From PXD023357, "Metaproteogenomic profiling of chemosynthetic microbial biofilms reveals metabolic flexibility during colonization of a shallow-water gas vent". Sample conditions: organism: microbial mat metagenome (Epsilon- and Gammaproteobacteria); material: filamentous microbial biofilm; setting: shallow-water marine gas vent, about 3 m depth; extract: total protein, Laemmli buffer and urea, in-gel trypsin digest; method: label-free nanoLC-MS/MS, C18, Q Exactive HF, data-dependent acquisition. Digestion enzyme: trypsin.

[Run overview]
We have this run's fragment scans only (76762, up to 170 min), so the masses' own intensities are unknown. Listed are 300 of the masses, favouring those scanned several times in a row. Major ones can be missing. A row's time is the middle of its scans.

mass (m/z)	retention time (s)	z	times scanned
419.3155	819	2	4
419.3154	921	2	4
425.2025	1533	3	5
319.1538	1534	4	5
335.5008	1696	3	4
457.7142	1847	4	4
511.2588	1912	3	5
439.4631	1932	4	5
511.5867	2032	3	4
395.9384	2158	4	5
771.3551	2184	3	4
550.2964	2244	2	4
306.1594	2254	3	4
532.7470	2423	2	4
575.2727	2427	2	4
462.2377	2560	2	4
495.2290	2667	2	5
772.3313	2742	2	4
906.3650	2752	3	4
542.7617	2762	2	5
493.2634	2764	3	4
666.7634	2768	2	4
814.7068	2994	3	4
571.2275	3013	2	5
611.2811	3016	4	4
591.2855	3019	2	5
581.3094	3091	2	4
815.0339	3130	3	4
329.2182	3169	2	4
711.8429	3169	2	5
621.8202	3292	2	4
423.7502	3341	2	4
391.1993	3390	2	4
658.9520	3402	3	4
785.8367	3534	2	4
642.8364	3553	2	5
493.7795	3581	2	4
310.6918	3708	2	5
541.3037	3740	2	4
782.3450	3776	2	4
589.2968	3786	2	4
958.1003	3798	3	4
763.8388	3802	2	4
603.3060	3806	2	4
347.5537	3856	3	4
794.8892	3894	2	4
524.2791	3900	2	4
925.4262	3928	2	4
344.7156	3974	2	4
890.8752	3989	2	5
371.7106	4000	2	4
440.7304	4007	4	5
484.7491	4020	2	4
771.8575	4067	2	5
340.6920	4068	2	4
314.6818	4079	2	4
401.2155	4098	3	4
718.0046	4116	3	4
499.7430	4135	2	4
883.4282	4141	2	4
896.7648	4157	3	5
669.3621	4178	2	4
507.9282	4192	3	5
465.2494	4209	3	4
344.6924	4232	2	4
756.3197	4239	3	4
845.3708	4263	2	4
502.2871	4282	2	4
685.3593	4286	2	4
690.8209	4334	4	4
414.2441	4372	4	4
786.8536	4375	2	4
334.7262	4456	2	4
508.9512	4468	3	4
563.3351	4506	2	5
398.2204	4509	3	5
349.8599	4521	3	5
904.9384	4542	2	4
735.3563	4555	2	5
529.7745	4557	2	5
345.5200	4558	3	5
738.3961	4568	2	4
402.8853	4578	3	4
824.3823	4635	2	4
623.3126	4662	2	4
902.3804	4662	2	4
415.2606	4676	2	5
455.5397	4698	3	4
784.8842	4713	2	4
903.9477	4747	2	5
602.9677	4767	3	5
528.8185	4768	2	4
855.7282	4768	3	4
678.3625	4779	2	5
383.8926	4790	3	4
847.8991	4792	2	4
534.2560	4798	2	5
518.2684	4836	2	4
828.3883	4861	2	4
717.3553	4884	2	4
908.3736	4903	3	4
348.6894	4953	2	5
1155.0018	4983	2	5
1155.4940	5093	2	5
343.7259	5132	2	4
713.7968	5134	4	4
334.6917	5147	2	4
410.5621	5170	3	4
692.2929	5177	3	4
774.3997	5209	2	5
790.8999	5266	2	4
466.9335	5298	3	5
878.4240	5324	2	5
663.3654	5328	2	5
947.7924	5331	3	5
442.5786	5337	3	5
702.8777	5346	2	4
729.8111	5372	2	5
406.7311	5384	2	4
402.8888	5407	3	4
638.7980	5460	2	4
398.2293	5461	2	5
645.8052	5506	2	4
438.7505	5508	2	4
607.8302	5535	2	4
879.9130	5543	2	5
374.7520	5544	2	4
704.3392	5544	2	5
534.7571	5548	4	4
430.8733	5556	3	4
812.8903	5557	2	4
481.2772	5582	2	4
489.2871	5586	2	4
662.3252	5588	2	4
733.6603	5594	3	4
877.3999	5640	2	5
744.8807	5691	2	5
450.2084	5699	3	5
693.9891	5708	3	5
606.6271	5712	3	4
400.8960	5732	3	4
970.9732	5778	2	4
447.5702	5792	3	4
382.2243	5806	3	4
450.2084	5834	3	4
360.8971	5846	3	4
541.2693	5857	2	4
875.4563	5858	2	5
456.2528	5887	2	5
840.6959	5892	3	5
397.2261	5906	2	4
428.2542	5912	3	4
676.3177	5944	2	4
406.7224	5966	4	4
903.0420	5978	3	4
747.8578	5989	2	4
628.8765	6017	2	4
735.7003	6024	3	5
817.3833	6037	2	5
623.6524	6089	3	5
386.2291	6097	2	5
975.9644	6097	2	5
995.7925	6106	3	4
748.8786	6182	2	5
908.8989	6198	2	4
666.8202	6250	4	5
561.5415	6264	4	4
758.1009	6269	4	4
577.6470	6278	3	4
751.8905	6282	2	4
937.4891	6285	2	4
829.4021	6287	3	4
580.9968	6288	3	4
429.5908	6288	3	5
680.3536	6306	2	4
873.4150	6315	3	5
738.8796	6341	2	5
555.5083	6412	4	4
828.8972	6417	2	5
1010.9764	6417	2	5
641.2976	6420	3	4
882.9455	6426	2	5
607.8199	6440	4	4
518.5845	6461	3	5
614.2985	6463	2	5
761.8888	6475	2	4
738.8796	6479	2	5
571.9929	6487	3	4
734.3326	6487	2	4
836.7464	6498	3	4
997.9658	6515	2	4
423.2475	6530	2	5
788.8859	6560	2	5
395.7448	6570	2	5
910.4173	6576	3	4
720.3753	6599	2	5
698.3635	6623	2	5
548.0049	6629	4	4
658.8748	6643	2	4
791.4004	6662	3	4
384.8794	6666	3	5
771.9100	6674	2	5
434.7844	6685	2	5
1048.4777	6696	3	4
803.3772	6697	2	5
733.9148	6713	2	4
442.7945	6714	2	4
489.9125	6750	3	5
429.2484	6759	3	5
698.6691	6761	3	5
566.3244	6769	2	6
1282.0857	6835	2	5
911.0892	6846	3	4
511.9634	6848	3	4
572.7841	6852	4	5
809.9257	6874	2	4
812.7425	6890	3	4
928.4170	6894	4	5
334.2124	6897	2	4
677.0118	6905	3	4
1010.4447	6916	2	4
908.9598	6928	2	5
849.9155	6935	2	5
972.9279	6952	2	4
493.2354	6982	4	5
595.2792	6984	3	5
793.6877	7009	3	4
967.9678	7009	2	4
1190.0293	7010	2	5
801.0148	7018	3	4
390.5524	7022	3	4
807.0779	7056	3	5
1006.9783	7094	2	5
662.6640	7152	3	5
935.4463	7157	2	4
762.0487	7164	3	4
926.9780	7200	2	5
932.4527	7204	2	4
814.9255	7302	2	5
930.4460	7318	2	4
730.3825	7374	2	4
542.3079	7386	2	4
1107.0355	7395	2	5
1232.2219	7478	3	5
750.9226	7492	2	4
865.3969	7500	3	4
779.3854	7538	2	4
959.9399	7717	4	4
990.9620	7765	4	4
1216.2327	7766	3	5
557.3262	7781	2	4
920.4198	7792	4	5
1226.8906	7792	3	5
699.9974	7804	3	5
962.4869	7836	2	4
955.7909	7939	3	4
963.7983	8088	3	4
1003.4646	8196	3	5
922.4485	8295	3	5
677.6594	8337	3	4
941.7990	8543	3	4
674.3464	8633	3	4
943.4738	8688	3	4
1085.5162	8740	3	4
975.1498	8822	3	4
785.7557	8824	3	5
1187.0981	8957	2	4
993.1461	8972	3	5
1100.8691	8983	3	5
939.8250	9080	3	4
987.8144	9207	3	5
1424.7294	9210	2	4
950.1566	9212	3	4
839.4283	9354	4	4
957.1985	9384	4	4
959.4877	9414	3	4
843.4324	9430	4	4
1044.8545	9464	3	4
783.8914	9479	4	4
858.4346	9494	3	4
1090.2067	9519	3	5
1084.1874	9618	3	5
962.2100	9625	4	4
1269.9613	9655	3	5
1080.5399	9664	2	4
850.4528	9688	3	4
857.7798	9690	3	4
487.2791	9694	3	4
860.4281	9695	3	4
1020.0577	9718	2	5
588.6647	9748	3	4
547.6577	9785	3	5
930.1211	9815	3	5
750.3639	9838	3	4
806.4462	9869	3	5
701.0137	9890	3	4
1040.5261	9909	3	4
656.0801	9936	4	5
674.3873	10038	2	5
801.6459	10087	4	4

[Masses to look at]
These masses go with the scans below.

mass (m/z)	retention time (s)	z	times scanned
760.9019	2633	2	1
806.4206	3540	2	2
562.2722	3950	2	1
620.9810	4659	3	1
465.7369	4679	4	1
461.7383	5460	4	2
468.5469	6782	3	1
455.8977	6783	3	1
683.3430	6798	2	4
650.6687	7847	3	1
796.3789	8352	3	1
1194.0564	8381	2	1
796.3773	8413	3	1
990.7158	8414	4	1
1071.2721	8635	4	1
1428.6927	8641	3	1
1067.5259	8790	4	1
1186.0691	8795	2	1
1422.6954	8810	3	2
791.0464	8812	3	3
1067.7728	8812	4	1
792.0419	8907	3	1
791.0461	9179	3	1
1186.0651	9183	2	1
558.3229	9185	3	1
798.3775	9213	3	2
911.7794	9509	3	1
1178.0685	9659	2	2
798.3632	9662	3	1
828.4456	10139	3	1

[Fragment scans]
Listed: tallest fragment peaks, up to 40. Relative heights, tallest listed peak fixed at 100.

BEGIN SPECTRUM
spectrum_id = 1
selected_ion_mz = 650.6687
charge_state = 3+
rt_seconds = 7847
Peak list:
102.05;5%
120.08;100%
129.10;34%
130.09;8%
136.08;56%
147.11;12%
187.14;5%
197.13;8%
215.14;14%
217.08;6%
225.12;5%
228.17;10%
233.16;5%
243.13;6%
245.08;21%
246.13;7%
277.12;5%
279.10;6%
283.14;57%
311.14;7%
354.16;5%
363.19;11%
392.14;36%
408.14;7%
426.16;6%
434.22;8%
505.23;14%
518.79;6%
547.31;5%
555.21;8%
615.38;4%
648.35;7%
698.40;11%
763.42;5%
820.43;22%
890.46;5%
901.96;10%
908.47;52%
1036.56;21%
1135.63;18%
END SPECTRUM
Peak identities: 147.11 -> y_1, 434.22 -> y_4, 547.31 -> y_5, 648.35 -> y_6, 908.47 -> y_8, 1036.56 -> y_9, 518.79 -> y_9++, 1135.63 -> y_10, 698.40 -> y_12++, 820.43 -> y_14++, 901.96 -> y_15++, 311.14 -> b_2, 426.16 -> b_3, 555.21 -> b_4, 129.10 -> y_1-H2O, 130.09 -> y_1-NH3, 890.46 -> y_8-H2O, 283.14 -> a_2, 187.14 -> int TI-CO, 197.13 -> int TI-H2O, 215.14 -> int TI, 217.08 -> int TS(fo), 228.17 -> int VK, 245.08 -> int DE, 277.12 -> int EF, 279.10 -> int YD, 392.14 -> int DEF, 408.14 -> int YDE, 505.23 -> int DEFI, 102.05 -> E immonium, 120.08 -> F immonium, 136.08 -> Y immonium
What it could be:
- FYDEFIVKPYTITS(fo)AK	45%
- FYDEFIVKPYTIT(fo)SAK	40%
Localization is not certain.

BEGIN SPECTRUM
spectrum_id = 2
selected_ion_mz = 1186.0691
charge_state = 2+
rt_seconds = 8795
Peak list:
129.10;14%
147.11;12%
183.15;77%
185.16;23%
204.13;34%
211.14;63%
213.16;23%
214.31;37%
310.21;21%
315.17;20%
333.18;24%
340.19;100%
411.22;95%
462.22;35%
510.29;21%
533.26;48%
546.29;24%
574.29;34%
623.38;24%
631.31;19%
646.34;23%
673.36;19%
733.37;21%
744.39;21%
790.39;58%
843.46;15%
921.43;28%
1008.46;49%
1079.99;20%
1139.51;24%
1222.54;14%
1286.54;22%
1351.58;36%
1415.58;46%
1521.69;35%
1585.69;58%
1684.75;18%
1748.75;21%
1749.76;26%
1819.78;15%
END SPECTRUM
Peak identities: 147.11 -> y_1, 204.13 -> y_2, 333.18 -> y_3, 462.22 -> y_4, 533.26 -> y_5, 646.34 -> y_6, 733.37 -> y_7, 790.39 -> y_8, 921.43 -> y_9, 1008.46 -> y_10, 1139.51 -> y_11, 1286.54 -> y_12, 1415.58 -> y_13, 1585.69 -> y_15, 1748.75 -> y_16, 1819.78 -> y_17, 1079.99 -> y_20++, 213.16 -> b_2, 310.21 -> b_3, 623.38 -> b_6, 843.46 -> b_8, 129.10 -> y_1-H2O, 315.17 -> y_3-H2O, 1222.54 -> y_12-CH4SO, 1351.58 -> y_13-CH4SO, 1521.69 -> y_15-CH4SO, 1684.75 -> y_16-CH4SO, 185.16 -> a_2, 183.15 -> int LP-CO, 211.14 -> int LP, 340.19 -> int PIE, 411.22 -> int PIEA, 574.29 -> int PIEAY, 631.31 -> int PIEAYG, 1749.76 -> y_16 13C
What it could be:
- VLPIEAYGIEM(ox)MSMGSLAEEGK	95%
- VLPIEAYGIEMM(ox)SMGSLAEEGK	5%
Localization is not certain.

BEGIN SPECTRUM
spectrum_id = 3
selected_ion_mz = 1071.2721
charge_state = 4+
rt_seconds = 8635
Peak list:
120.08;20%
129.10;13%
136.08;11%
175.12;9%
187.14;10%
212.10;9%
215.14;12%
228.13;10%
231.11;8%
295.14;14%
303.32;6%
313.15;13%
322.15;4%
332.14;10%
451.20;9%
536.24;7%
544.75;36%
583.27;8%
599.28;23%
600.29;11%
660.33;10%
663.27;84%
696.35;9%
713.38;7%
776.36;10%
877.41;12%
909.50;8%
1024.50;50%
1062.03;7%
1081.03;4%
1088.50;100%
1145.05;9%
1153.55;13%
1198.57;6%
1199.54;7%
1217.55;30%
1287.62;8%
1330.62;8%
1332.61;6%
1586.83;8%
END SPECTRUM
Peak identities: 175.12 -> y_1, 322.15 -> y_2, 451.20 -> y_3, 663.27 -> y_5, 332.14 -> y_5++, 776.36 -> y_6, 877.41 -> y_7, 1088.50 -> y_9, 544.75 -> y_9++, 1217.55 -> y_10, 1330.62 -> y_11, 228.13 -> b_2, 713.38 -> b_7, 1586.83 -> b_15, 1145.05 -> b_21++, 599.28 -> y_5-CH4SO, 1024.50 -> y_9-CH4SO, 536.24 -> y_9-NH3++, 1153.55 -> y_10-CH4SO, 1199.54 -> y_10-H2O, 583.27 -> b_6-NH3, 696.35 -> b_7-NH3, 909.50 -> b_9-H2O, 187.14 -> int IT-CO, 212.10 -> int PN, 215.14 -> int IT, 295.14 -> int PNT-H2O, 313.15 -> int PNT, 120.08 -> F immonium, 136.08 -> Y immonium
What it could be:
- LNTGDVITLKPYDGVIEC(cam)NGEVVSEFTIEPNTLPDEM(ox)R at M+1	85%

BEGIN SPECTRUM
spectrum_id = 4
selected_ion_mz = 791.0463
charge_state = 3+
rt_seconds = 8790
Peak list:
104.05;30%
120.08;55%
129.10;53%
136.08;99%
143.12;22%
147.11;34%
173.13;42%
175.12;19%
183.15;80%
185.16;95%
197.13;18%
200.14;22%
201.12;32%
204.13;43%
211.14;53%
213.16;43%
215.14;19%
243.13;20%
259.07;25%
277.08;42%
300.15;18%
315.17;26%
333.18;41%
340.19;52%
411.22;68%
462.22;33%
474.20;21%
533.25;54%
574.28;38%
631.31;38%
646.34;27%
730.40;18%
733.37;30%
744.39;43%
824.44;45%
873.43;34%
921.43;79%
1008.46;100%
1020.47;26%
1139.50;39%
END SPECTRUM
The same neutral mass as scan 2, in a different charge state and at about the same time. Recurring here: scan 2's y_3, y_4, y_5, y_6, y_7, y_9, y_10 and y_11.
Peak identities: 147.11 -> y_1, 204.13 -> y_2, 333.18 -> y_3, 462.22 -> y_4, 533.25 -> y_5, 646.34 -> y_6, 733.37 -> y_7, 921.43 -> y_9, 1008.46 -> y_10, 1139.50 -> y_11, 213.16 -> b_2, 129.10 -> y_1-H2O, 315.17 -> y_3-H2O, 185.16 -> a_2, 173.13 -> int SL-CO, 183.15 -> int LP-CO, 201.12 -> int SL, 211.14 -> int LP, 215.14 -> int IE-CO, 243.13 -> int IE, 259.07 -> int EM(ox)-H2O, 277.08 -> int EM(ox), 300.15 -> int GIE, 340.19 -> int PIE, 411.22 -> int PIEA, 574.28 -> int PIEAY, 631.31 -> int PIEAYG, 104.05 -> M immonium, 136.08 -> Y immonium
What it could be:
- VLPIEAYGIEM(ox)MSMGSLAEEGK	95%

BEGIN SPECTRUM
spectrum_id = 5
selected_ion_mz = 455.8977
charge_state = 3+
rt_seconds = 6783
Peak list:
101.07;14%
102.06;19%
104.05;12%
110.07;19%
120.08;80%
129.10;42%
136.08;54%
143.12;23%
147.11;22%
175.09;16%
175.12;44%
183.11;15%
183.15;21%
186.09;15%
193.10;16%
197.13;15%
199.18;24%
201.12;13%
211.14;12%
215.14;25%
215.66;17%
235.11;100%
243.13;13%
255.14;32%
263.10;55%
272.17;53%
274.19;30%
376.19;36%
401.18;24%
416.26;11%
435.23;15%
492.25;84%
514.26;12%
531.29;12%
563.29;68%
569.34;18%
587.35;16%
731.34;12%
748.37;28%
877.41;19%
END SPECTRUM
Peak identities: 175.12 -> y_1, 272.17 -> y_2, 435.23 -> y_3, 492.25 -> y_4, 563.29 -> y_5, 748.37 -> y_7, 877.41 -> y_8, 263.10 -> b_2, 376.19 -> b_3, 255.14 -> y_2-NH3, 731.34 -> y_7-NH3, 235.11 -> a_2, 186.09 -> int GQ, 215.14 -> int LE-CO, 243.13 -> int LE, 101.07 -> Q immonium, 102.06 -> E immonium, 120.08 -> F immonium, 136.08 -> Y immonium
What it could be:
- DFILEGQAGYPR	99%

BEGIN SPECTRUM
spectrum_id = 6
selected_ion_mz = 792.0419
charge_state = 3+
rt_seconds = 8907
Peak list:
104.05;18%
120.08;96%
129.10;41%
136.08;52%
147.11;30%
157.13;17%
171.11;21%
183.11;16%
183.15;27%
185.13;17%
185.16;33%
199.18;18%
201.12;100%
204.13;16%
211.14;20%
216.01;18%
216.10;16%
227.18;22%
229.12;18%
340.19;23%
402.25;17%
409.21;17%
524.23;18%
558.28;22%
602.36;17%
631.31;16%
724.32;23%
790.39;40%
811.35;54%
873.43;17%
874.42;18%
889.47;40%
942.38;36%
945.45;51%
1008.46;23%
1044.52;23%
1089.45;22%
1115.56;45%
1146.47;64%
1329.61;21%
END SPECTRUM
Peak identities: 147.11 -> y_1, 204.13 -> y_2, 790.39 -> y_8, 1008.46 -> y_10, 129.10 -> y_1-H2O, 185.16 -> a_2, 104.05 -> M immonium, 136.08 -> Y immonium
What it could be:
- VLPIEAYGIEMM(ox)SMGSLAEEGK at M+3	35%
- VLPIEAYGIEM(ox)MSMGSLAEEGK at M+3	20%
Localization is not certain.

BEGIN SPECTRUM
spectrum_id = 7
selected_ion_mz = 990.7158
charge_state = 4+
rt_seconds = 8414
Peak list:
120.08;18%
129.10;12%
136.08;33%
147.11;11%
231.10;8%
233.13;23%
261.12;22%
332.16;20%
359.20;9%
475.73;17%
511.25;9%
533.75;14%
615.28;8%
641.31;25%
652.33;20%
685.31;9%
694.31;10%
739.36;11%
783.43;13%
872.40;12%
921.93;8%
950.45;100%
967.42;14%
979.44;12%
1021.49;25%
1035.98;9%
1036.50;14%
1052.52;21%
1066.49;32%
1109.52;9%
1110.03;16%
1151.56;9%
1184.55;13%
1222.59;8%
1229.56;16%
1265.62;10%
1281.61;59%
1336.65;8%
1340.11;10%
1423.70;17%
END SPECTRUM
Peak identities: 147.11 -> y_1, 652.33 -> y_6, 739.36 -> y_7, 950.45 -> y_9, 475.73 -> y_9++, 1021.49 -> y_10, 511.25 -> y_10++, 1184.55 -> y_11, 1281.61 -> y_12, 641.31 -> y_12++, 967.42 -> b_8, 1066.49 -> b_9, 533.75 -> b_9++, 1229.56 -> b_10, 615.28 -> b_10++, 694.31 -> b_12++, 872.40 -> b_15++, 921.93 -> b_16++, 979.44 -> b_17++, 1035.98 -> b_18++, 1109.52 -> b_19++, 129.10 -> y_1-H2O, 685.31 -> b_12-H2O++, 231.10 -> int TE, 233.13 -> int PY-CO, 261.12 -> int PY, 332.16 -> int PYA, 120.08 -> F immonium, 136.08 -> Y immonium, 1036.50 -> b_18++ 13C, 1110.03 -> b_19++ 13C
What it could be:
- FHHISTDEVYGTLNEVDLFTEETPYAPNSPYSASK at M+1	90%

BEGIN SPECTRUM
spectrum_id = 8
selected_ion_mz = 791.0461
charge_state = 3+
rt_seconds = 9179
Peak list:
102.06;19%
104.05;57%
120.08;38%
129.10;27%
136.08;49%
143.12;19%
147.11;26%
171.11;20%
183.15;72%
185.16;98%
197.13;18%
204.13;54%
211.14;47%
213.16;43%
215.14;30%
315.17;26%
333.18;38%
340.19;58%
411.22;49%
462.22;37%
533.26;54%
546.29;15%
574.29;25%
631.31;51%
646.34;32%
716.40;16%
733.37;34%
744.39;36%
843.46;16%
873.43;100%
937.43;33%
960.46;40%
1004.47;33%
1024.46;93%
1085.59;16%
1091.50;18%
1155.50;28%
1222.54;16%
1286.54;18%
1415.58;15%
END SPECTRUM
The same precursor as scan 4, but 6 min later. A modification may sit on another residue here, which would move the fragments between the two sites. The peaks in common include that scan's b_2, y_1, y_2, y_3, y_4, y_5, y_6 and y_7.
Peak identities: 147.11 -> y_1, 204.13 -> y_2, 333.18 -> y_3, 462.22 -> y_4, 533.26 -> y_5, 646.34 -> y_6, 733.37 -> y_7, 937.43 -> y_9, 1024.46 -> y_10, 1155.50 -> y_11, 1286.54 -> y_12, 1415.58 -> y_13, 213.16 -> b_2, 843.46 -> b_8, 1085.59 -> b_10, 129.10 -> y_1-H2O, 315.17 -> y_3-H2O, 873.43 -> y_9-CH4SO, 960.46 -> y_10-CH4SO, 1091.50 -> y_11-CH4SO, 1222.54 -> y_12-CH4SO, 185.16 -> a_2, 143.12 -> int GI-CO, 171.11 -> int GI, 183.15 -> int LP-CO, 211.14 -> int LP, 340.19 -> int PIE, 411.22 -> int PIEA, 574.29 -> int PIEAY, 631.31 -> int PIEAYG, 102.06 -> E immonium, 104.05 -> M immonium, 136.08 -> Y immonium
What it could be:
- VLPIEAYGIEMMSM(ox)GSLAEEGK	99%

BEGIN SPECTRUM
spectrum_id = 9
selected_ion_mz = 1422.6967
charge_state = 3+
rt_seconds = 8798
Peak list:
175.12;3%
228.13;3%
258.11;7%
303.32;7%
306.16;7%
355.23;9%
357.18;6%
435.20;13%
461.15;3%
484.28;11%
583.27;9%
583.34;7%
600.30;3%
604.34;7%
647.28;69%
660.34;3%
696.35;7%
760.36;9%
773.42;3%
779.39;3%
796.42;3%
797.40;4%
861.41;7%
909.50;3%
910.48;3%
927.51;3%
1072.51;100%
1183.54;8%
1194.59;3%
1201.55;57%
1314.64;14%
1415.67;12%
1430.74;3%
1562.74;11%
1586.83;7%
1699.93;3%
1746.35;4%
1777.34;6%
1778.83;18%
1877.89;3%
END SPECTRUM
Peak identities: 175.12 -> y_1, 306.16 -> y_2, 435.20 -> y_3, 647.28 -> y_5, 760.36 -> y_6, 861.41 -> y_7, 1072.51 -> y_9, 1201.55 -> y_10, 1314.64 -> y_11, 1415.67 -> y_12, 1562.74 -> y_13, 1778.83 -> y_15, 1877.89 -> y_16, 228.13 -> b_2, 600.30 -> b_6, 927.51 -> b_9, 1430.74 -> b_13, 1586.83 -> b_15, 1699.93 -> b_16, 1194.59 -> b_22++, 1183.54 -> y_10-H2O, 583.27 -> b_6-NH3, 696.35 -> b_7-NH3, 796.42 -> b_8-H2O, 797.40 -> b_8-NH3, 909.50 -> b_9-H2O, 910.48 -> b_9-NH3, 461.15 -> int EC(cam)NG
What it could be:
- LNTGDVITLKPYDGVIEC(cam)NGEVVSEFTIEPNTLPDEMR at M+1	90%
- LNTGDVITLKPYDGVIEC(cam)N(deam)GEVVSEFTIEPNTLPDEMR	5%
A deamidated peptide is hard to tell from a heavier isotope of the unmodified one.

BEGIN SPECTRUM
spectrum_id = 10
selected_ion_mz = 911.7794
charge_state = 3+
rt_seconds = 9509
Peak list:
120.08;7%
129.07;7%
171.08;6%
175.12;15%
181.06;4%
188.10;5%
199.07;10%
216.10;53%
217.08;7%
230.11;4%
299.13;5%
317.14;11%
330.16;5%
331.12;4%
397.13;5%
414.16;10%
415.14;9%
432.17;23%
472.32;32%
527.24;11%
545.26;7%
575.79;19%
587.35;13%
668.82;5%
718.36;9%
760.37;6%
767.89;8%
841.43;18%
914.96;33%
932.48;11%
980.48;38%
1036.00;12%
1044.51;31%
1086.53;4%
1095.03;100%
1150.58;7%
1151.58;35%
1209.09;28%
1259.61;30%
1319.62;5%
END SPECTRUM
Peak identities: 175.12 -> y_1, 472.32 -> y_4, 587.35 -> y_5, 1150.58 -> y_9, 575.79 -> y_9++, 668.82 -> y_11++, 718.36 -> y_12++, 767.89 -> y_13++, 841.43 -> y_14++, 914.96 -> y_15++, 980.48 -> y_16++, 1044.51 -> y_17++, 1095.03 -> y_18++, 1151.58 -> y_19++, 1209.09 -> y_20++, 1259.61 -> y_21++, 216.10 -> b_2, 317.14 -> b_3, 432.17 -> b_4, 545.26 -> b_5, 1319.62 -> y_11-NH3, 1036.00 -> y_17-NH3++, 1086.53 -> y_18-NH3++, 199.07 -> b_2-NH3, 299.13 -> b_3-H2O, 414.16 -> b_4-H2O, 415.14 -> b_4-NH3, 527.24 -> b_5-H2O, 188.10 -> a_2, 217.08 -> int TD, 230.11 -> int TQ, 330.16 -> int TDI, 331.12 -> int NTD, 120.08 -> F immonium
What it could be:
- TNTDITQMFFVVADYERDDALLR	99%

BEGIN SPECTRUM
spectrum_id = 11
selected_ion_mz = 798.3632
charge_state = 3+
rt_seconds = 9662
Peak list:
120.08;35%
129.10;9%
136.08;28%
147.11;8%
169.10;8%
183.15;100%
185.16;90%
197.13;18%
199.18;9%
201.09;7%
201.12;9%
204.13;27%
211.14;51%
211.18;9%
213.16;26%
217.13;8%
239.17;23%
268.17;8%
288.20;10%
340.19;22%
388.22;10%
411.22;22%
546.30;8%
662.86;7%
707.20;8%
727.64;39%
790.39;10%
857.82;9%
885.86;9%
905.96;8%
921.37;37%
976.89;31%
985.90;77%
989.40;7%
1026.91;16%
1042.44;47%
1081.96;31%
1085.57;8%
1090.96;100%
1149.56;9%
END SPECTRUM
Peak identities: 147.11 -> y_1, 204.13 -> y_2, 790.39 -> y_8, 885.86 -> y_16++, 921.37 -> y_17++, 985.90 -> y_18++, 1042.44 -> y_19++, 1090.96 -> y_20++, 727.64 -> y_20+++, 213.16 -> b_2, 129.10 -> y_1-H2O, 976.89 -> y_18-H2O++, 1081.96 -> y_20-H2O++, 185.16 -> a_2, 183.15 -> int LP-CO, 201.09 -> int EA, 201.12 -> int SL, 211.14 -> int LP, 340.19 -> int PIE, 411.22 -> int PIEA, 136.08 -> Y immonium
What it could be:
- VLPIEAYGIEMMSMGSLAEEGK and a calcium ion in place of two protons (+37.947 Da), position not fixed by the fragments	40%

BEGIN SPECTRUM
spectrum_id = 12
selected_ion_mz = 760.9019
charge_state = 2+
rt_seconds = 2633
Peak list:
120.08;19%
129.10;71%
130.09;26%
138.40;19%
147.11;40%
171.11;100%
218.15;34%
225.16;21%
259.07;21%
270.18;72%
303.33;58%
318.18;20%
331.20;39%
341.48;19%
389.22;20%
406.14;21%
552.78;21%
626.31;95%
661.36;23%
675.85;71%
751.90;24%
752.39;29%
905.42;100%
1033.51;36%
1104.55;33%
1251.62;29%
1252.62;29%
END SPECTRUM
Peak identities: 147.11 -> y_1, 218.15 -> y_2, 661.36 -> y_6, 905.42 -> y_8, 1033.51 -> y_9, 1104.55 -> y_10, 552.78 -> y_10++, 1251.62 -> y_11, 626.31 -> y_11++, 675.85 -> y_12++, 171.11 -> b_2, 270.18 -> b_3, 129.10 -> y_1-H2O, 130.09 -> y_1-NH3, 751.90 -> parent-H2O++, 752.39 -> parent-NH3++, 318.18 -> int AVF, 389.22 -> int AVFA, 120.08 -> F immonium, 1252.62 -> y_11 13C
What it could be:
- VAVFAKDEKADEAK	99%

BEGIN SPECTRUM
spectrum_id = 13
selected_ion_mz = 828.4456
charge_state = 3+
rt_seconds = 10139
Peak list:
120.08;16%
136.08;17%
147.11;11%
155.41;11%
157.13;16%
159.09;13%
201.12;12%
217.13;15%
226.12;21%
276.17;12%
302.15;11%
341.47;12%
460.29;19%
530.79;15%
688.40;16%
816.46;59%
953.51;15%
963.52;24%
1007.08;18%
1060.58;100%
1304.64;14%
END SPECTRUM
Peak identities: 276.17 -> y_2, 460.29 -> y_4, 688.40 -> y_6, 816.46 -> y_8, 963.52 -> y_9, 1060.58 -> y_10, 530.79 -> y_10++, 1304.64 -> y_12, 953.51 -> b_9, 157.13 -> a_2, 226.12 -> int PQ, 302.15 -> int PFG, 120.08 -> F immonium
What it could be:
- ALAMEPQVLLLDEPFGALDALTR	90%

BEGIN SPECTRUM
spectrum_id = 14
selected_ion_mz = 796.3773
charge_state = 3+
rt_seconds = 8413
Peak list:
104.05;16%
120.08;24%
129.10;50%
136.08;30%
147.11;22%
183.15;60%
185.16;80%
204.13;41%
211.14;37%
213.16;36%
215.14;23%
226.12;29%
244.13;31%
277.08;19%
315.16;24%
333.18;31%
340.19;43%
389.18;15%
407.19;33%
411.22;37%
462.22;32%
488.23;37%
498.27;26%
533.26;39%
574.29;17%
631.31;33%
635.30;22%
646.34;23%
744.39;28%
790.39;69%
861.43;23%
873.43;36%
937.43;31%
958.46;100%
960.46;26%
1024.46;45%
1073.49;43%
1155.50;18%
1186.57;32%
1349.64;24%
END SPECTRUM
Against scan 2, the neutral mass is about 15.99 Da heavier. Recurring here: that scan's b_2, y_1, y_2, y_3, y_4, y_5, y_6 and y_8. Shifted by that mass: that scan's y_9 to 937.43, y_10 to 1024.46, y_11 to 1155.50.
Peak identities: 147.11 -> y_1, 204.13 -> y_2, 333.18 -> y_3, 462.22 -> y_4, 533.26 -> y_5, 646.34 -> y_6, 790.39 -> y_8, 937.43 -> y_9, 1024.46 -> y_10, 1155.50 -> y_11, 213.16 -> b_2, 129.10 -> y_1-H2O, 315.16 -> y_3-H2O, 873.43 -> y_9-CH4SO, 960.46 -> y_10-CH4SO, 185.16 -> a_2, 340.19 -> int PIE, 411.22 -> int PIEA, 574.29 -> int PIEAY, 631.31 -> int PIEAYG, 104.05 -> M immonium, 136.08 -> Y immonium
What it could be:
- VLPIEAYGIEM(ox)MSM(ox)GSLAEEGK	95%

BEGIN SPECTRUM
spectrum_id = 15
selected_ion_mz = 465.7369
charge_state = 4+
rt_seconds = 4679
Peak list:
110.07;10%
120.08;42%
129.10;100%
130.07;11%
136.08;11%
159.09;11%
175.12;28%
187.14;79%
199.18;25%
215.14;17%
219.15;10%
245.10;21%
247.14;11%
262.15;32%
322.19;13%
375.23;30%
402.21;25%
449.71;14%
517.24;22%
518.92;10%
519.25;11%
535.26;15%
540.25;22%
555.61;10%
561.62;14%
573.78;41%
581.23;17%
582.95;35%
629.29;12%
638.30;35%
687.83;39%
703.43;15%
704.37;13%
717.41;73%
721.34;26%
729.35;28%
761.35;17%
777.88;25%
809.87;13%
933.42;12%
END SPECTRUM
Peak identities: 175.12 -> y_1, 262.15 -> y_2, 375.23 -> y_3, 535.26 -> y_4, 721.34 -> y_5, 933.42 -> y_7, 573.78 -> y_9++, 638.30 -> y_10++, 687.83 -> y_11++, 761.35 -> y_12++, 809.87 -> y_13++, 540.25 -> y_13+++, 582.95 -> y_14+++, 629.29 -> y_10-H2O++, 729.35 -> y_12-CH4SO++, 777.88 -> y_13-CH4SO++, 159.09 -> W immonium
What it could be:
- LKPM(ox)VEGRPDWC(cam)ISR	99%

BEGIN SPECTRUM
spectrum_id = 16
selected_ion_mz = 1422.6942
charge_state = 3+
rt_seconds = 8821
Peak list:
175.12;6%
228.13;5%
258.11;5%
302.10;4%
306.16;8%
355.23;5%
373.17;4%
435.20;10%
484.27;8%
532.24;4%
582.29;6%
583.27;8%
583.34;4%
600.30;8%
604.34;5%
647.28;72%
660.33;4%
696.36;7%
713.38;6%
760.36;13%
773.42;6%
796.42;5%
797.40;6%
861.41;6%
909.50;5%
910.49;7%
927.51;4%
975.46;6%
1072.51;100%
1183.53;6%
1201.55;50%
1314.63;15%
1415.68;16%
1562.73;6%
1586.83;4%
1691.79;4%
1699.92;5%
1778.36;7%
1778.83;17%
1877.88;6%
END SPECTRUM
Peak identities: 175.12 -> y_1, 306.16 -> y_2, 435.20 -> y_3, 647.28 -> y_5, 760.36 -> y_6, 861.41 -> y_7, 975.46 -> y_8, 1072.51 -> y_9, 1201.55 -> y_10, 1314.63 -> y_11, 1415.68 -> y_12, 1691.79 -> y_14, 1778.83 -> y_15, 1877.88 -> y_16, 228.13 -> b_2, 600.30 -> b_6, 713.38 -> b_7, 927.51 -> b_9, 1586.83 -> b_15, 1699.92 -> b_16, 1183.53 -> y_10-H2O, 582.29 -> b_6-H2O, 583.27 -> b_6-NH3, 696.36 -> b_7-NH3, 796.42 -> b_8-H2O, 797.40 -> b_8-NH3, 909.50 -> b_9-H2O, 910.49 -> b_9-NH3, 373.17 -> int TGDV, 532.24 -> int PYDGV
What it could be:
- LNTGDVITLKPYDGVIEC(cam)NGEVVSEFTIEPNTLPDEMR at M+1	95%

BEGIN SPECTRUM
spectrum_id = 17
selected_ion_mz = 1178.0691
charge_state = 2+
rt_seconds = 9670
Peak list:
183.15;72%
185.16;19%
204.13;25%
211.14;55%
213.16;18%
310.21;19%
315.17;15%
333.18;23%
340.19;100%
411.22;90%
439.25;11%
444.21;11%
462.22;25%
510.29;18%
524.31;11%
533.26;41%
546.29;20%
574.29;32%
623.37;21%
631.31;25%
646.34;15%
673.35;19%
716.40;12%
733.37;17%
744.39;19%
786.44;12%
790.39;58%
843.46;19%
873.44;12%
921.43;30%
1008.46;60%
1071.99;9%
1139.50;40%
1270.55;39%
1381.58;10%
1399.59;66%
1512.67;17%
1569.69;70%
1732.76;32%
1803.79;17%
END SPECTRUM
Compared with scan 8, this peptide measures about 15.99 Da lighter. Shared peaks include that scan's b_2, b_8, y_2, y_3, y_4, y_5, y_6 and y_7. Moved by the same mass: scan 8's y_9 to 921.43, y_10 to 1008.46, y_11 to 1139.50, y_12 to 1270.55, y_13 to 1399.59.
Peak identities: 204.13 -> y_2, 333.18 -> y_3, 462.22 -> y_4, 533.26 -> y_5, 646.34 -> y_6, 733.37 -> y_7, 790.39 -> y_8, 921.43 -> y_9, 1008.46 -> y_10, 1139.50 -> y_11, 1270.55 -> y_12, 1399.59 -> y_13, 1512.67 -> y_14, 1569.69 -> y_15, 1732.76 -> y_16, 1803.79 -> y_17, 1071.99 -> y_20++, 213.16 -> b_2, 310.21 -> b_3, 623.37 -> b_6, 786.44 -> b_7, 843.46 -> b_8, 315.17 -> y_3-H2O, 444.21 -> y_4-H2O, 1381.58 -> y_13-H2O, 185.16 -> a_2, 183.15 -> int LP-CO, 211.14 -> int LP, 340.19 -> int PIE, 411.22 -> int PIEA, 574.29 -> int PIEAY, 631.31 -> int PIEAYG
What it could be:
- VLPIEAYGIEMMSMGSLAEEGK	99%

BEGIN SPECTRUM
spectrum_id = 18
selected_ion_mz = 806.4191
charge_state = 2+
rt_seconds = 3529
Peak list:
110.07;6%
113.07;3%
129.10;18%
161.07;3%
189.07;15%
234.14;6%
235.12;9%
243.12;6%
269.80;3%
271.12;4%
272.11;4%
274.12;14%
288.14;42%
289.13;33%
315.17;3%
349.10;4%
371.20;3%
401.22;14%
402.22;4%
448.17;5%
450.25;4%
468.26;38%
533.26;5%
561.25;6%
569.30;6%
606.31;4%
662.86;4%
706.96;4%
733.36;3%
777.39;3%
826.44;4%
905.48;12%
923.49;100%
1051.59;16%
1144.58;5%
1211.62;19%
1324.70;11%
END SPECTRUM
Peak identities: 234.14 -> y_2, 371.20 -> y_3, 468.26 -> y_4, 569.30 -> y_5, 826.44 -> y_8, 923.49 -> y_9, 1051.59 -> y_10, 1211.62 -> y_11, 606.31 -> y_11++, 1324.70 -> y_12, 662.86 -> y_12++, 189.07 -> b_2, 288.14 -> b_3, 401.22 -> b_4, 561.25 -> b_5, 1144.58 -> b_11, 733.36 -> b_14++, 129.10 -> y_1-H2O, 450.25 -> y_4-H2O, 905.48 -> y_9-H2O, 161.07 -> a_2, 533.26 -> a_5, 235.12 -> int PH, 274.12 -> int LC(cam), 289.13 -> int C(cam)K, 402.22 -> int LC(cam)K, 110.07 -> H immonium
What it could be:
- GMVLC(cam)KPGSITPHSK	99%

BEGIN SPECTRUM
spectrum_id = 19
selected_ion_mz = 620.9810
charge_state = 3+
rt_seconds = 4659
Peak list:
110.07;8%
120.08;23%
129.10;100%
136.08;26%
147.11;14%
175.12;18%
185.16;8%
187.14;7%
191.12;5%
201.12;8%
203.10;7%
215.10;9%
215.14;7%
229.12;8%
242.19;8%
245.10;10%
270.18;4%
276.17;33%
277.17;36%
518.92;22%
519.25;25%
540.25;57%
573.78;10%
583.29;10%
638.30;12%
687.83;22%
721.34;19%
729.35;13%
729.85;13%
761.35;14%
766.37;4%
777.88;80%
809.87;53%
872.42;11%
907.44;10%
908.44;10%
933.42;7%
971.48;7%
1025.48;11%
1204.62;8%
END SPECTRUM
Peak identities: 175.12 -> y_1, 721.34 -> y_5, 933.42 -> y_7, 573.78 -> y_9++, 638.30 -> y_10++, 687.83 -> y_11++, 761.35 -> y_12++, 809.87 -> y_13++, 540.25 -> y_13+++, 242.19 -> b_2, 729.35 -> y_12-CH4SO++, 777.88 -> y_13-CH4SO++
What it could be:
- LKPM(ox)VEGRPDWC(cam)ISR at M+1	99%

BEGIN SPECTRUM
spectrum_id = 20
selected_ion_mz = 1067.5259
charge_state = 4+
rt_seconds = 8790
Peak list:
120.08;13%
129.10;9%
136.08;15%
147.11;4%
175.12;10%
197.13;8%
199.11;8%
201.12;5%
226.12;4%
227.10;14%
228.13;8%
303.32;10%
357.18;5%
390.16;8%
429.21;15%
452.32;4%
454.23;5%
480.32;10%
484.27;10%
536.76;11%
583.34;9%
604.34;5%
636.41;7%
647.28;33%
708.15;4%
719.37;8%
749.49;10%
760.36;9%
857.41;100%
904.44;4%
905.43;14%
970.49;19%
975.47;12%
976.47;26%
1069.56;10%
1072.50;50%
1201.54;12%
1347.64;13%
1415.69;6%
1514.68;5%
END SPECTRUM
Peak identities: 175.12 -> y_1, 647.28 -> y_5, 760.36 -> y_6, 1072.50 -> y_9, 536.76 -> y_9++, 1201.54 -> y_10, 1415.69 -> y_12, 228.13 -> b_2, 454.23 -> int IEPN, 120.08 -> F immonium, 136.08 -> Y immonium
What it could be:
- LNTGDVITLKPYDGVIEC(cam)NGEVVSEFTIEPNTLPDEMR at M+2	55%

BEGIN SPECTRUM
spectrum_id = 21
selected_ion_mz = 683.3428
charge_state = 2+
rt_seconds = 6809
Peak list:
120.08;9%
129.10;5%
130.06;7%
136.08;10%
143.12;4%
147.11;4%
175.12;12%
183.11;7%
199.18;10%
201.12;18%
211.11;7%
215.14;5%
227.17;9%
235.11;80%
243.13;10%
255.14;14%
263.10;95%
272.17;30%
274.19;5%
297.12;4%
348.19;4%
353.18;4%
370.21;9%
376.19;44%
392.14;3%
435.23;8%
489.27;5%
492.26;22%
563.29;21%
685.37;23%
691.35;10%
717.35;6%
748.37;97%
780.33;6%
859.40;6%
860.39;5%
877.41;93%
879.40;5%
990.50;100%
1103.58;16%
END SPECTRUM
Same neutral mass as scan 5, in a different charge state and at about the same time. Recurring here: scan 5's b_3, y_1, y_2, y_3, y_4, y_5, y_7 and y_8.
Peak identities: 175.12 -> y_1, 272.17 -> y_2, 435.23 -> y_3, 492.26 -> y_4, 563.29 -> y_5, 691.35 -> y_6, 748.37 -> y_7, 877.41 -> y_8, 990.50 -> y_9, 1103.58 -> y_10, 263.10 -> b_2, 376.19 -> b_3, 489.27 -> b_4, 255.14 -> y_2-NH3, 859.40 -> y_8-H2O, 860.39 -> y_8-NH3, 235.11 -> a_2, 348.19 -> a_3, 199.18 -> int IL-CO, 215.14 -> int LE-CO, 227.17 -> int IL, 243.13 -> int LE, 120.08 -> F immonium, 136.08 -> Y immonium
What it could be:
- DFILEGQAGYPR	99%

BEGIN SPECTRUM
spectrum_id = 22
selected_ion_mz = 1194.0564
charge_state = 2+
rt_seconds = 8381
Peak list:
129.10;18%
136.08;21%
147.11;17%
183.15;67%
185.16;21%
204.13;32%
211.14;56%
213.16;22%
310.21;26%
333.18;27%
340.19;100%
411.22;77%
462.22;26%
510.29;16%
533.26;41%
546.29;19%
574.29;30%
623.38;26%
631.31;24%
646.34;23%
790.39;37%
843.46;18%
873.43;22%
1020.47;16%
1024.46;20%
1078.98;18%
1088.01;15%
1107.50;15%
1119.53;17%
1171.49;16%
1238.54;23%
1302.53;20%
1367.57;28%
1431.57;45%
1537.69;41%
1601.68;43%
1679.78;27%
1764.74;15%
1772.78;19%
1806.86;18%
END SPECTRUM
The same neutral mass as scan 14, in a different charge state. A modification may sit on another residue here, which would move the fragments between the two sites. The peaks in common include scan 14's y_1, y_2, y_3, y_4, y_5, y_6, y_8 and y_10.
Peak identities: 147.11 -> y_1, 204.13 -> y_2, 333.18 -> y_3, 462.22 -> y_4, 533.26 -> y_5, 646.34 -> y_6, 790.39 -> y_8, 1024.46 -> y_10, 1171.49 -> y_11, 1302.53 -> y_12, 1431.57 -> y_13, 1601.68 -> y_15, 1764.74 -> y_16, 213.16 -> b_2, 310.21 -> b_3, 623.38 -> b_6, 843.46 -> b_8, 129.10 -> y_1-H2O, 873.43 -> y_9-CH4SO, 1107.50 -> y_11-CH4SO, 1238.54 -> y_12-CH4SO, 1537.69 -> y_15-CH4SO, 1078.98 -> y_20-H2O++, 185.16 -> a_2, 183.15 -> int LP-CO, 211.14 -> int LP, 340.19 -> int PIE, 411.22 -> int PIEA, 574.29 -> int PIEAY, 631.31 -> int PIEAYG, 136.08 -> Y immonium
What it could be:
- VLPIEAYGIEMM(ox)SM(ox)GSLAEEGK	90%

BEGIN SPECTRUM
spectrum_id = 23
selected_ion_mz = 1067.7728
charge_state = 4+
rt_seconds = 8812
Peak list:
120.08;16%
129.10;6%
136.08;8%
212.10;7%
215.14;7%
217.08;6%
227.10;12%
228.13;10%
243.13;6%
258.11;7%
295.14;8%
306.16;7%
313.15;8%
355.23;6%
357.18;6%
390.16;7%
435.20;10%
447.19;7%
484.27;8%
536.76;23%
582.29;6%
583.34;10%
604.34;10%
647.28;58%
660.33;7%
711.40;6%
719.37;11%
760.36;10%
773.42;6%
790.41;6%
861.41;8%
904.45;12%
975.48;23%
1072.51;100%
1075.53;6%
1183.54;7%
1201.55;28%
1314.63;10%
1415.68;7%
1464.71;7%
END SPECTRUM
Peak identities: 306.16 -> y_2, 435.20 -> y_3, 647.28 -> y_5, 760.36 -> y_6, 861.41 -> y_7, 1072.51 -> y_9, 536.76 -> y_9++, 1201.55 -> y_10, 1314.63 -> y_11, 1415.68 -> y_12, 228.13 -> b_2, 1183.54 -> y_10-H2O, 582.29 -> b_6-H2O, 212.10 -> int PN, 215.14 -> int IT, 217.08 -> int SE, 227.10 -> int EP, 243.13 -> int IE, 295.14 -> int PNT-H2O, 313.15 -> int PNT, 120.08 -> F immonium, 136.08 -> Y immonium
What it could be:
- LNTGDVITLKPYDGVIEC(cam)NGEVVSEFTIEPNTLPDEMR at M+3	75%
- LNTGDVITLKPYDGVIEC(cam)N(deam)GEVVSEFTIEPNTLPDEMR at M+2	15%
A deamidated peptide is hard to tell from a heavier isotope of the unmodified one.

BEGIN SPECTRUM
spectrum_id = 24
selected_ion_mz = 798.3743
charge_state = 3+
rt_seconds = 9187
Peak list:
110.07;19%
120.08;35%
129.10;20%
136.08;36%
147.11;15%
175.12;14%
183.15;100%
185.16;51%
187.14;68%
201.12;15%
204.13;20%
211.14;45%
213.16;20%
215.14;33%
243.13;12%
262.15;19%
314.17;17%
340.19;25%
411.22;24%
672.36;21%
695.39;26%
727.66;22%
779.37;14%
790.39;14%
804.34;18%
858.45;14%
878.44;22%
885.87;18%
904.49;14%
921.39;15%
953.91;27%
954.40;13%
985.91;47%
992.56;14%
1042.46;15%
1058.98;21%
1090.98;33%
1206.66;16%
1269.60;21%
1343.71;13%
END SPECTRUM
Peak identities: 147.11 -> y_1, 204.13 -> y_2, 804.34 -> y_15++, 885.87 -> y_16++, 921.39 -> y_17++, 985.91 -> y_18++, 1042.46 -> y_19++, 1090.98 -> y_20++, 727.66 -> y_20+++, 213.16 -> b_2, 129.10 -> y_1-H2O, 953.91 -> y_18-CH4SO++, 1058.98 -> y_20-CH4SO++, 185.16 -> a_2, 314.17 -> int IEA, 340.19 -> int PIE, 411.22 -> int PIEA, 136.08 -> Y immonium
What it could be:
- VLPIEAYGIEMMSM(ox)GSLAEEGK + a sodium ion in place of a proton (+21.982 Da) (site open)	15%
- VLPIEAYGIEMM(ox)SMGSLAEEGK with a sodium ion in place of a proton (+21.982 Da); the site is not settled	15%
- VLPIEAYGIEM(ox)MSMGSLAEEGK with a sodium ion in place of a proton (+21.982 Da) (unlocalised)	10%
Localization is not certain.

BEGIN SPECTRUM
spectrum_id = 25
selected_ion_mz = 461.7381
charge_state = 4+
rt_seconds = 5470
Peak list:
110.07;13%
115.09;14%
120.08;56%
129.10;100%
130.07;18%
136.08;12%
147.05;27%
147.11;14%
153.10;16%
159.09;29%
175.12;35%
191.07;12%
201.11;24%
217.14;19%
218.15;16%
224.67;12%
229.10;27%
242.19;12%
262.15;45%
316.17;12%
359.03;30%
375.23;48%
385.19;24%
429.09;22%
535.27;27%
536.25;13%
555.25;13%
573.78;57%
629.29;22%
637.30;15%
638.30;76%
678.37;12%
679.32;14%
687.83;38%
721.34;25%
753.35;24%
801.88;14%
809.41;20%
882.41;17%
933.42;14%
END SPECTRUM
Relative to scan 15, this peptide measures about 16.00 Da lighter. The peaks in common include scan 15's y_2, y_3, y_4, y_5, y_7, y_9++, y_10++ and y_11++. Shifted by that mass, divided by the ion's charge: scan 15's y_12++ to 753.35, y_13++ to 801.88.
Peak identities: 175.12 -> y_1, 262.15 -> y_2, 375.23 -> y_3, 535.27 -> y_4, 721.34 -> y_5, 933.42 -> y_7, 573.78 -> y_9++, 638.30 -> y_10++, 687.83 -> y_11++, 753.35 -> y_12++, 801.88 -> y_13++, 242.19 -> b_2, 629.29 -> y_10-H2O++, 679.32 -> y_11-NH3++, 201.11 -> int PM-CO, 229.10 -> int PM, 159.09 -> W immonium
What it could be:
- LKPMVEGRPDWC(cam)ISR	99%

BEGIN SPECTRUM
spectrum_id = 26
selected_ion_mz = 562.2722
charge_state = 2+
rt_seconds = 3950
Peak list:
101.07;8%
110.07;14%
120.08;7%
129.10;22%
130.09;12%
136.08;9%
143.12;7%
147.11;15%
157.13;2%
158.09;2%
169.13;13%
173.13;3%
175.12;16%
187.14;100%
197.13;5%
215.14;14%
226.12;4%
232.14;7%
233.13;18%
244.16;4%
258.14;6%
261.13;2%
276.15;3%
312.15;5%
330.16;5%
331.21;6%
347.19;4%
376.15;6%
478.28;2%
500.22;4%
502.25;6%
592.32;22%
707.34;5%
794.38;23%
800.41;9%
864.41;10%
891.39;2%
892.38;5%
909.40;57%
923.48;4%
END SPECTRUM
Peak identities: 175.12 -> y_1, 232.14 -> y_2, 331.21 -> y_3, 478.28 -> y_4, 592.32 -> y_5, 707.34 -> y_6, 794.38 -> y_7, 909.40 -> y_8, 215.14 -> b_2, 330.16 -> b_3, 158.09 -> y_1-NH3, 891.39 -> y_8-H2O, 892.38 -> y_8-NH3, 197.13 -> b_2-H2O, 312.15 -> b_3-H2O, 187.14 -> a_2, 120.08 -> F immonium
What it could be:
- TLDSDNFVGR	99%

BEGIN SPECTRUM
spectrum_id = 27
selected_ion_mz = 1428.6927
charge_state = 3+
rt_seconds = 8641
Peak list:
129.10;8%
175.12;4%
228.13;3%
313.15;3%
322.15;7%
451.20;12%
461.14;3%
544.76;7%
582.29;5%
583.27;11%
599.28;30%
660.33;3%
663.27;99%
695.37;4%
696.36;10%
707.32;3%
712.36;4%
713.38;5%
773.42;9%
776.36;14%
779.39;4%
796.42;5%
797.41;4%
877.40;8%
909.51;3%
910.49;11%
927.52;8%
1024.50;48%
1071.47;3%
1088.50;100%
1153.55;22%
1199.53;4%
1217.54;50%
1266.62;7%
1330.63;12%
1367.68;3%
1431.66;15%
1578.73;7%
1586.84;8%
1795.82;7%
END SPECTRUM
Peak identities: 175.12 -> y_1, 322.15 -> y_2, 451.20 -> y_3, 663.27 -> y_5, 776.36 -> y_6, 877.40 -> y_7, 1088.50 -> y_9, 544.76 -> y_9++, 1217.54 -> y_10, 1330.63 -> y_11, 1431.66 -> y_12, 1578.73 -> y_13, 228.13 -> b_2, 713.38 -> b_7, 927.52 -> b_9, 1586.84 -> b_15, 599.28 -> y_5-CH4SO, 712.36 -> y_6-CH4SO, 1024.50 -> y_9-CH4SO, 1071.47 -> y_9-NH3, 1153.55 -> y_10-CH4SO, 1199.53 -> y_10-H2O, 1266.62 -> y_11-CH4SO, 1367.68 -> y_12-CH4SO, 582.29 -> b_6-H2O, 583.27 -> b_6-NH3, 695.37 -> b_7-H2O, 696.36 -> b_7-NH3, 796.42 -> b_8-H2O, 797.41 -> b_8-NH3, 909.51 -> b_9-H2O, 910.49 -> b_9-NH3, 313.15 -> int PNT, 461.14 -> int EC(cam)NG
What it could be:
- LNTGDVITLKPYDGVIEC(cam)NGEVVSEFTIEPNTLPDEM(ox)R at M+3	70%
- LNTGDVITLKPYDGVIEC(cam)N(deam)GEVVSEFTIEPNTLPDEM(ox)R at M+2	15%
A deamidated peptide is hard to tell from a heavier isotope of the unmodified one.

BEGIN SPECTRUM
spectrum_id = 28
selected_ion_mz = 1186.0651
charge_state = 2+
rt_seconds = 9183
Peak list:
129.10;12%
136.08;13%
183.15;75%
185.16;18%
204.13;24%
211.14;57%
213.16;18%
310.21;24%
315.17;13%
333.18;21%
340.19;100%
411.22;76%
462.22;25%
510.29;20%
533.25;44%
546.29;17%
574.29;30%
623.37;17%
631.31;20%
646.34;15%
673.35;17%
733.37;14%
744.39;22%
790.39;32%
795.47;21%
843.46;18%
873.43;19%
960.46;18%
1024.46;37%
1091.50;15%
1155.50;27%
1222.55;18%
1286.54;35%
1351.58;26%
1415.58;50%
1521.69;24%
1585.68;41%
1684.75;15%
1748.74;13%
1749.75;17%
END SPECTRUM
The same neutral mass as scan 8, at another charge and at about the same time. Shared peaks include scan 8's y_4, y_5, y_6, y_7, y_10, y_11, y_12 and y_13.
Peak identities: 204.13 -> y_2, 333.18 -> y_3, 462.22 -> y_4, 533.25 -> y_5, 646.34 -> y_6, 733.37 -> y_7, 790.39 -> y_8, 1024.46 -> y_10, 1155.50 -> y_11, 1286.54 -> y_12, 1415.58 -> y_13, 1585.68 -> y_15, 1748.74 -> y_16, 213.16 -> b_2, 310.21 -> b_3, 623.37 -> b_6, 843.46 -> b_8, 129.10 -> y_1-H2O, 315.17 -> y_3-H2O, 873.43 -> y_9-CH4SO, 960.46 -> y_10-CH4SO, 1091.50 -> y_11-CH4SO, 1222.55 -> y_12-CH4SO, 1351.58 -> y_13-CH4SO, 1521.69 -> y_15-CH4SO, 1684.75 -> y_16-CH4SO, 185.16 -> a_2, 183.15 -> int LP-CO, 211.14 -> int LP, 340.19 -> int PIE, 411.22 -> int PIEA, 574.29 -> int PIEAY, 631.31 -> int PIEAYG, 136.08 -> Y immonium, 1749.75 -> y_16 13C
What it could be:
- VLPIEAYGIEMMSM(ox)GSLAEEGK	98%

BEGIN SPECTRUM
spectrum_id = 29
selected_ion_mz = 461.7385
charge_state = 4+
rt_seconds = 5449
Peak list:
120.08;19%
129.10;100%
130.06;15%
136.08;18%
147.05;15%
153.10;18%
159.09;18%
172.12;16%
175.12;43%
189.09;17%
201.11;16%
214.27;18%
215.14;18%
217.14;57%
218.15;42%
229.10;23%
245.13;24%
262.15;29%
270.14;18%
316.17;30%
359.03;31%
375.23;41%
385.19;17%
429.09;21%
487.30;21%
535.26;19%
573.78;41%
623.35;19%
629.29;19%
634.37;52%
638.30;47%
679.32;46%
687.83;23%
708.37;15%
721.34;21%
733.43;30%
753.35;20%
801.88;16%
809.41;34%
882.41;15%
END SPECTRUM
Same precursor as scan 25 and at about the same time. Recurring here: that scan's y_3, y_4, y_5, y_9++, y_10++, y_11++, y_12++ and y_13++.
Peak identities: 175.12 -> y_1, 262.15 -> y_2, 375.23 -> y_3, 535.26 -> y_4, 721.34 -> y_5, 573.78 -> y_9++, 638.30 -> y_10++, 687.83 -> y_11++, 753.35 -> y_12++, 801.88 -> y_13++, 629.29 -> y_10-H2O++, 159.09 -> W immonium
What it could be:
- LKPMVEGRPDWC(cam)ISR	99%

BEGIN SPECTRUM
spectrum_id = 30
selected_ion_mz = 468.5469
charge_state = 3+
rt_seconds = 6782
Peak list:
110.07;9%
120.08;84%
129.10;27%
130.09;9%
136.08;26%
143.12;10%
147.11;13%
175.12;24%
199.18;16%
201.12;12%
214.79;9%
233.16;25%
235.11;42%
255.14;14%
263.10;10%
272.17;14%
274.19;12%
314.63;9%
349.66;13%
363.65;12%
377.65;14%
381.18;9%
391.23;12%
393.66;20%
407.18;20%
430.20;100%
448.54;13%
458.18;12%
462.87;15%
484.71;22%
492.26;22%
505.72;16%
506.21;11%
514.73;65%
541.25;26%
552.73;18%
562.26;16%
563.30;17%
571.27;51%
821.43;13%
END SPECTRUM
Compared with scan 5, the neutral mass is about 37.95 Da heavier. Shared peaks include scan 5's b_2, y_1, y_2, y_4 and y_5.
Peak identities: 175.12 -> y_1, 272.17 -> y_2, 492.26 -> y_4, 563.30 -> y_5, 458.18 -> y_8++, 514.73 -> y_9++, 571.27 -> y_10++, 381.18 -> y_10+++, 430.20 -> y_11+++, 263.10 -> b_2, 255.14 -> y_2-NH3, 505.72 -> y_9-H2O++, 506.21 -> y_9-NH3++, 562.26 -> y_10-H2O++, 235.11 -> a_2, 462.87 -> parent-NH3+++, 120.08 -> F immonium, 136.08 -> Y immonium
What it could be:
- DFILEGQAGYPR and a calcium ion in place of two protons (+37.947 Da), position not fixed by the fragments	90%

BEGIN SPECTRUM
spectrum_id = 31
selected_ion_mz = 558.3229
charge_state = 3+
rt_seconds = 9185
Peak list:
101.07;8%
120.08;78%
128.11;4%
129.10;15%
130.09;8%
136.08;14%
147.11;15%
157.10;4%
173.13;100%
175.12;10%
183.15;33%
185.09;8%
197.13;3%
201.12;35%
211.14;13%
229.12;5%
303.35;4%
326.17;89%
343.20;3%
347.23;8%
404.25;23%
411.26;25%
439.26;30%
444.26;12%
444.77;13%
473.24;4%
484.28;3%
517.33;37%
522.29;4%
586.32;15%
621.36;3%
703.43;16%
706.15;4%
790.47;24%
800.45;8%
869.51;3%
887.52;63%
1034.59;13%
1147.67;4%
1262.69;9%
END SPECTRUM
Peak identities: 147.11 -> y_1, 347.23 -> y_3, 404.25 -> y_4, 517.33 -> y_5, 703.43 -> y_7, 790.47 -> y_8, 887.52 -> y_9, 444.26 -> y_9++, 1034.59 -> y_10, 1147.67 -> y_11, 1262.69 -> y_12, 201.12 -> b_2, 411.26 -> b_4, 129.10 -> y_1-H2O, 130.09 -> y_1-NH3, 869.51 -> y_9-H2O, 621.36 -> b_6-H2O, 173.13 -> a_2, 157.10 -> int PS-CO, 183.15 -> int PL-CO, 185.09 -> int PS, 197.13 -> int VP, 211.14 -> int PL, 229.12 -> int LD, 326.17 -> int PLD, 439.26 -> int PLDI, 473.24 -> int DIFP, 484.28 -> int PSSVI, 586.32 -> int PLDIF, 120.08 -> F immonium, 444.77 -> y_9++ 13C
What it could be:
- TVPLDIFPSSVIGSLK	99%

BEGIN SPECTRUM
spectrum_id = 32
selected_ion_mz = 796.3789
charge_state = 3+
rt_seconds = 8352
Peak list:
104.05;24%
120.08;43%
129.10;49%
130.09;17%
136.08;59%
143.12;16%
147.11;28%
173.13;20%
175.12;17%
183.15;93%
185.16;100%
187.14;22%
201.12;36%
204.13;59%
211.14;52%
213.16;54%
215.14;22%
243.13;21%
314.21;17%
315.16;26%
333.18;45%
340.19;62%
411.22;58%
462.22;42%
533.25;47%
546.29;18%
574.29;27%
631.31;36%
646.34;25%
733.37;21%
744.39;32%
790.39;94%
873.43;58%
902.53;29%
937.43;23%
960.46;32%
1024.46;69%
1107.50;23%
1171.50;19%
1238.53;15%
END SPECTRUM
The same precursor as scan 14. A modification may sit on another residue here, which would move the fragments between the two sites. Recurring here: that scan's y_2, y_3, y_4, y_5, y_6, y_8, y_9 and y_10.
Peak identities: 147.11 -> y_1, 204.13 -> y_2, 333.18 -> y_3, 462.22 -> y_4, 533.25 -> y_5, 646.34 -> y_6, 733.37 -> y_7, 790.39 -> y_8, 937.43 -> y_9, 1024.46 -> y_10, 1171.50 -> y_11, 213.16 -> b_2, 129.10 -> y_1-H2O, 130.09 -> y_1-NH3, 315.16 -> y_3-H2O, 873.43 -> y_9-CH4SO, 960.46 -> y_10-CH4SO, 1107.50 -> y_11-CH4SO, 1238.53 -> y_12-CH4SO, 185.16 -> a_2, 173.13 -> int SL-CO, 183.15 -> int LP-CO, 201.12 -> int SL, 211.14 -> int LP, 215.14 -> int IE-CO, 243.13 -> int IE, 340.19 -> int PIE, 411.22 -> int PIEA, 574.29 -> int PIEAY, 631.31 -> int PIEAYG, 104.05 -> M immonium, 136.08 -> Y immonium
What it could be:
- VLPIEAYGIEMM(ox)SM(ox)GSLAEEGK	90%
- VLPIEAYGIEM(ox)MSM(ox)GSLAEEGK	5%
Localization is not certain.

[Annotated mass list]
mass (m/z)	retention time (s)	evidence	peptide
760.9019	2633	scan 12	VAVFAKDEKADEAK
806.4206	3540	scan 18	GMVLC(cam)KPGSITPHSK
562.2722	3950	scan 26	TLDSDNFVGR
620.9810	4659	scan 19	LKPM(ox)VEGRPDWC(cam)ISR at M+1
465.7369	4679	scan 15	LKPM(ox)VEGRPDWC(cam)ISR
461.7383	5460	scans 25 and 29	LKPMVEGRPDWC(cam)ISR
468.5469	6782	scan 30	DFILEGQAGYPR with a calcium ion in place of two protons (+37.947 Da) (unlocalised)
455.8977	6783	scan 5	DFILEGQAGYPR
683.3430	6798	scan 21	DFILEGQAGYPR
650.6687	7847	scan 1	FYDEFIVKPYTITS(fo)AK (site uncertain)
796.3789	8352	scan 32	VLPIEAYGIEMM(ox)SM(ox)GSLAEEGK (site uncertain)
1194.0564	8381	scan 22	VLPIEAYGIEMM(ox)SM(ox)GSLAEEGK
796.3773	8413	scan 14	VLPIEAYGIEM(ox)MSM(ox)GSLAEEGK
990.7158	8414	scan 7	FHHISTDEVYGTLNEVDLFTEETPYAPNSPYSASK at M+1
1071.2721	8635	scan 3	LNTGDVITLKPYDGVIEC(cam)NGEVVSEFTIEPNTLPDEM(ox)R at M+1
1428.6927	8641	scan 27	LNTGDVITLKPYDGVIEC(cam)NGEVVSEFTIEPNTLPDEM(ox)R at M+3 (uncertain)
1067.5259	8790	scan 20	LNTGDVITLKPYDGVIEC(cam)NGEVVSEFTIEPNTLPDEMR at M+2 (uncertain)
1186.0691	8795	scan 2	VLPIEAYGIEM(ox)MSMGSLAEEGK (site uncertain)
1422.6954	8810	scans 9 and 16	LNTGDVITLKPYDGVIEC(cam)NGEVVSEFTIEPNTLPDEMR at M+1
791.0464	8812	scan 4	VLPIEAYGIEM(ox)MSMGSLAEEGK
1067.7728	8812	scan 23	LNTGDVITLKPYDGVIEC(cam)NGEVVSEFTIEPNTLPDEMR at M+3 (uncertain)
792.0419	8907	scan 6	VLPIEAYGIEMM(ox)SMGSLAEEGK at M+3 (only a guess)
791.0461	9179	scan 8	VLPIEAYGIEMMSM(ox)GSLAEEGK
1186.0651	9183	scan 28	VLPIEAYGIEMMSM(ox)GSLAEEGK
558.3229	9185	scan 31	TVPLDIFPSSVIGSLK
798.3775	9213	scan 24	VLPIEAYGIEMMSM(ox)GSLAEEGK + a sodium ion in place of a proton (+21.982 Da) (site open) (only a guess)
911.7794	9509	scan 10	TNTDITQMFFVVADYERDDALLR
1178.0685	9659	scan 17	VLPIEAYGIEMMSMGSLAEEGK
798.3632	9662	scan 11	VLPIEAYGIEMMSMGSLAEEGK and a calcium ion in place of two protons (+37.947 Da), position not fixed by the fragments (only a guess)
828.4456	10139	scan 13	ALAMEPQVLLLDEPFGALDALTR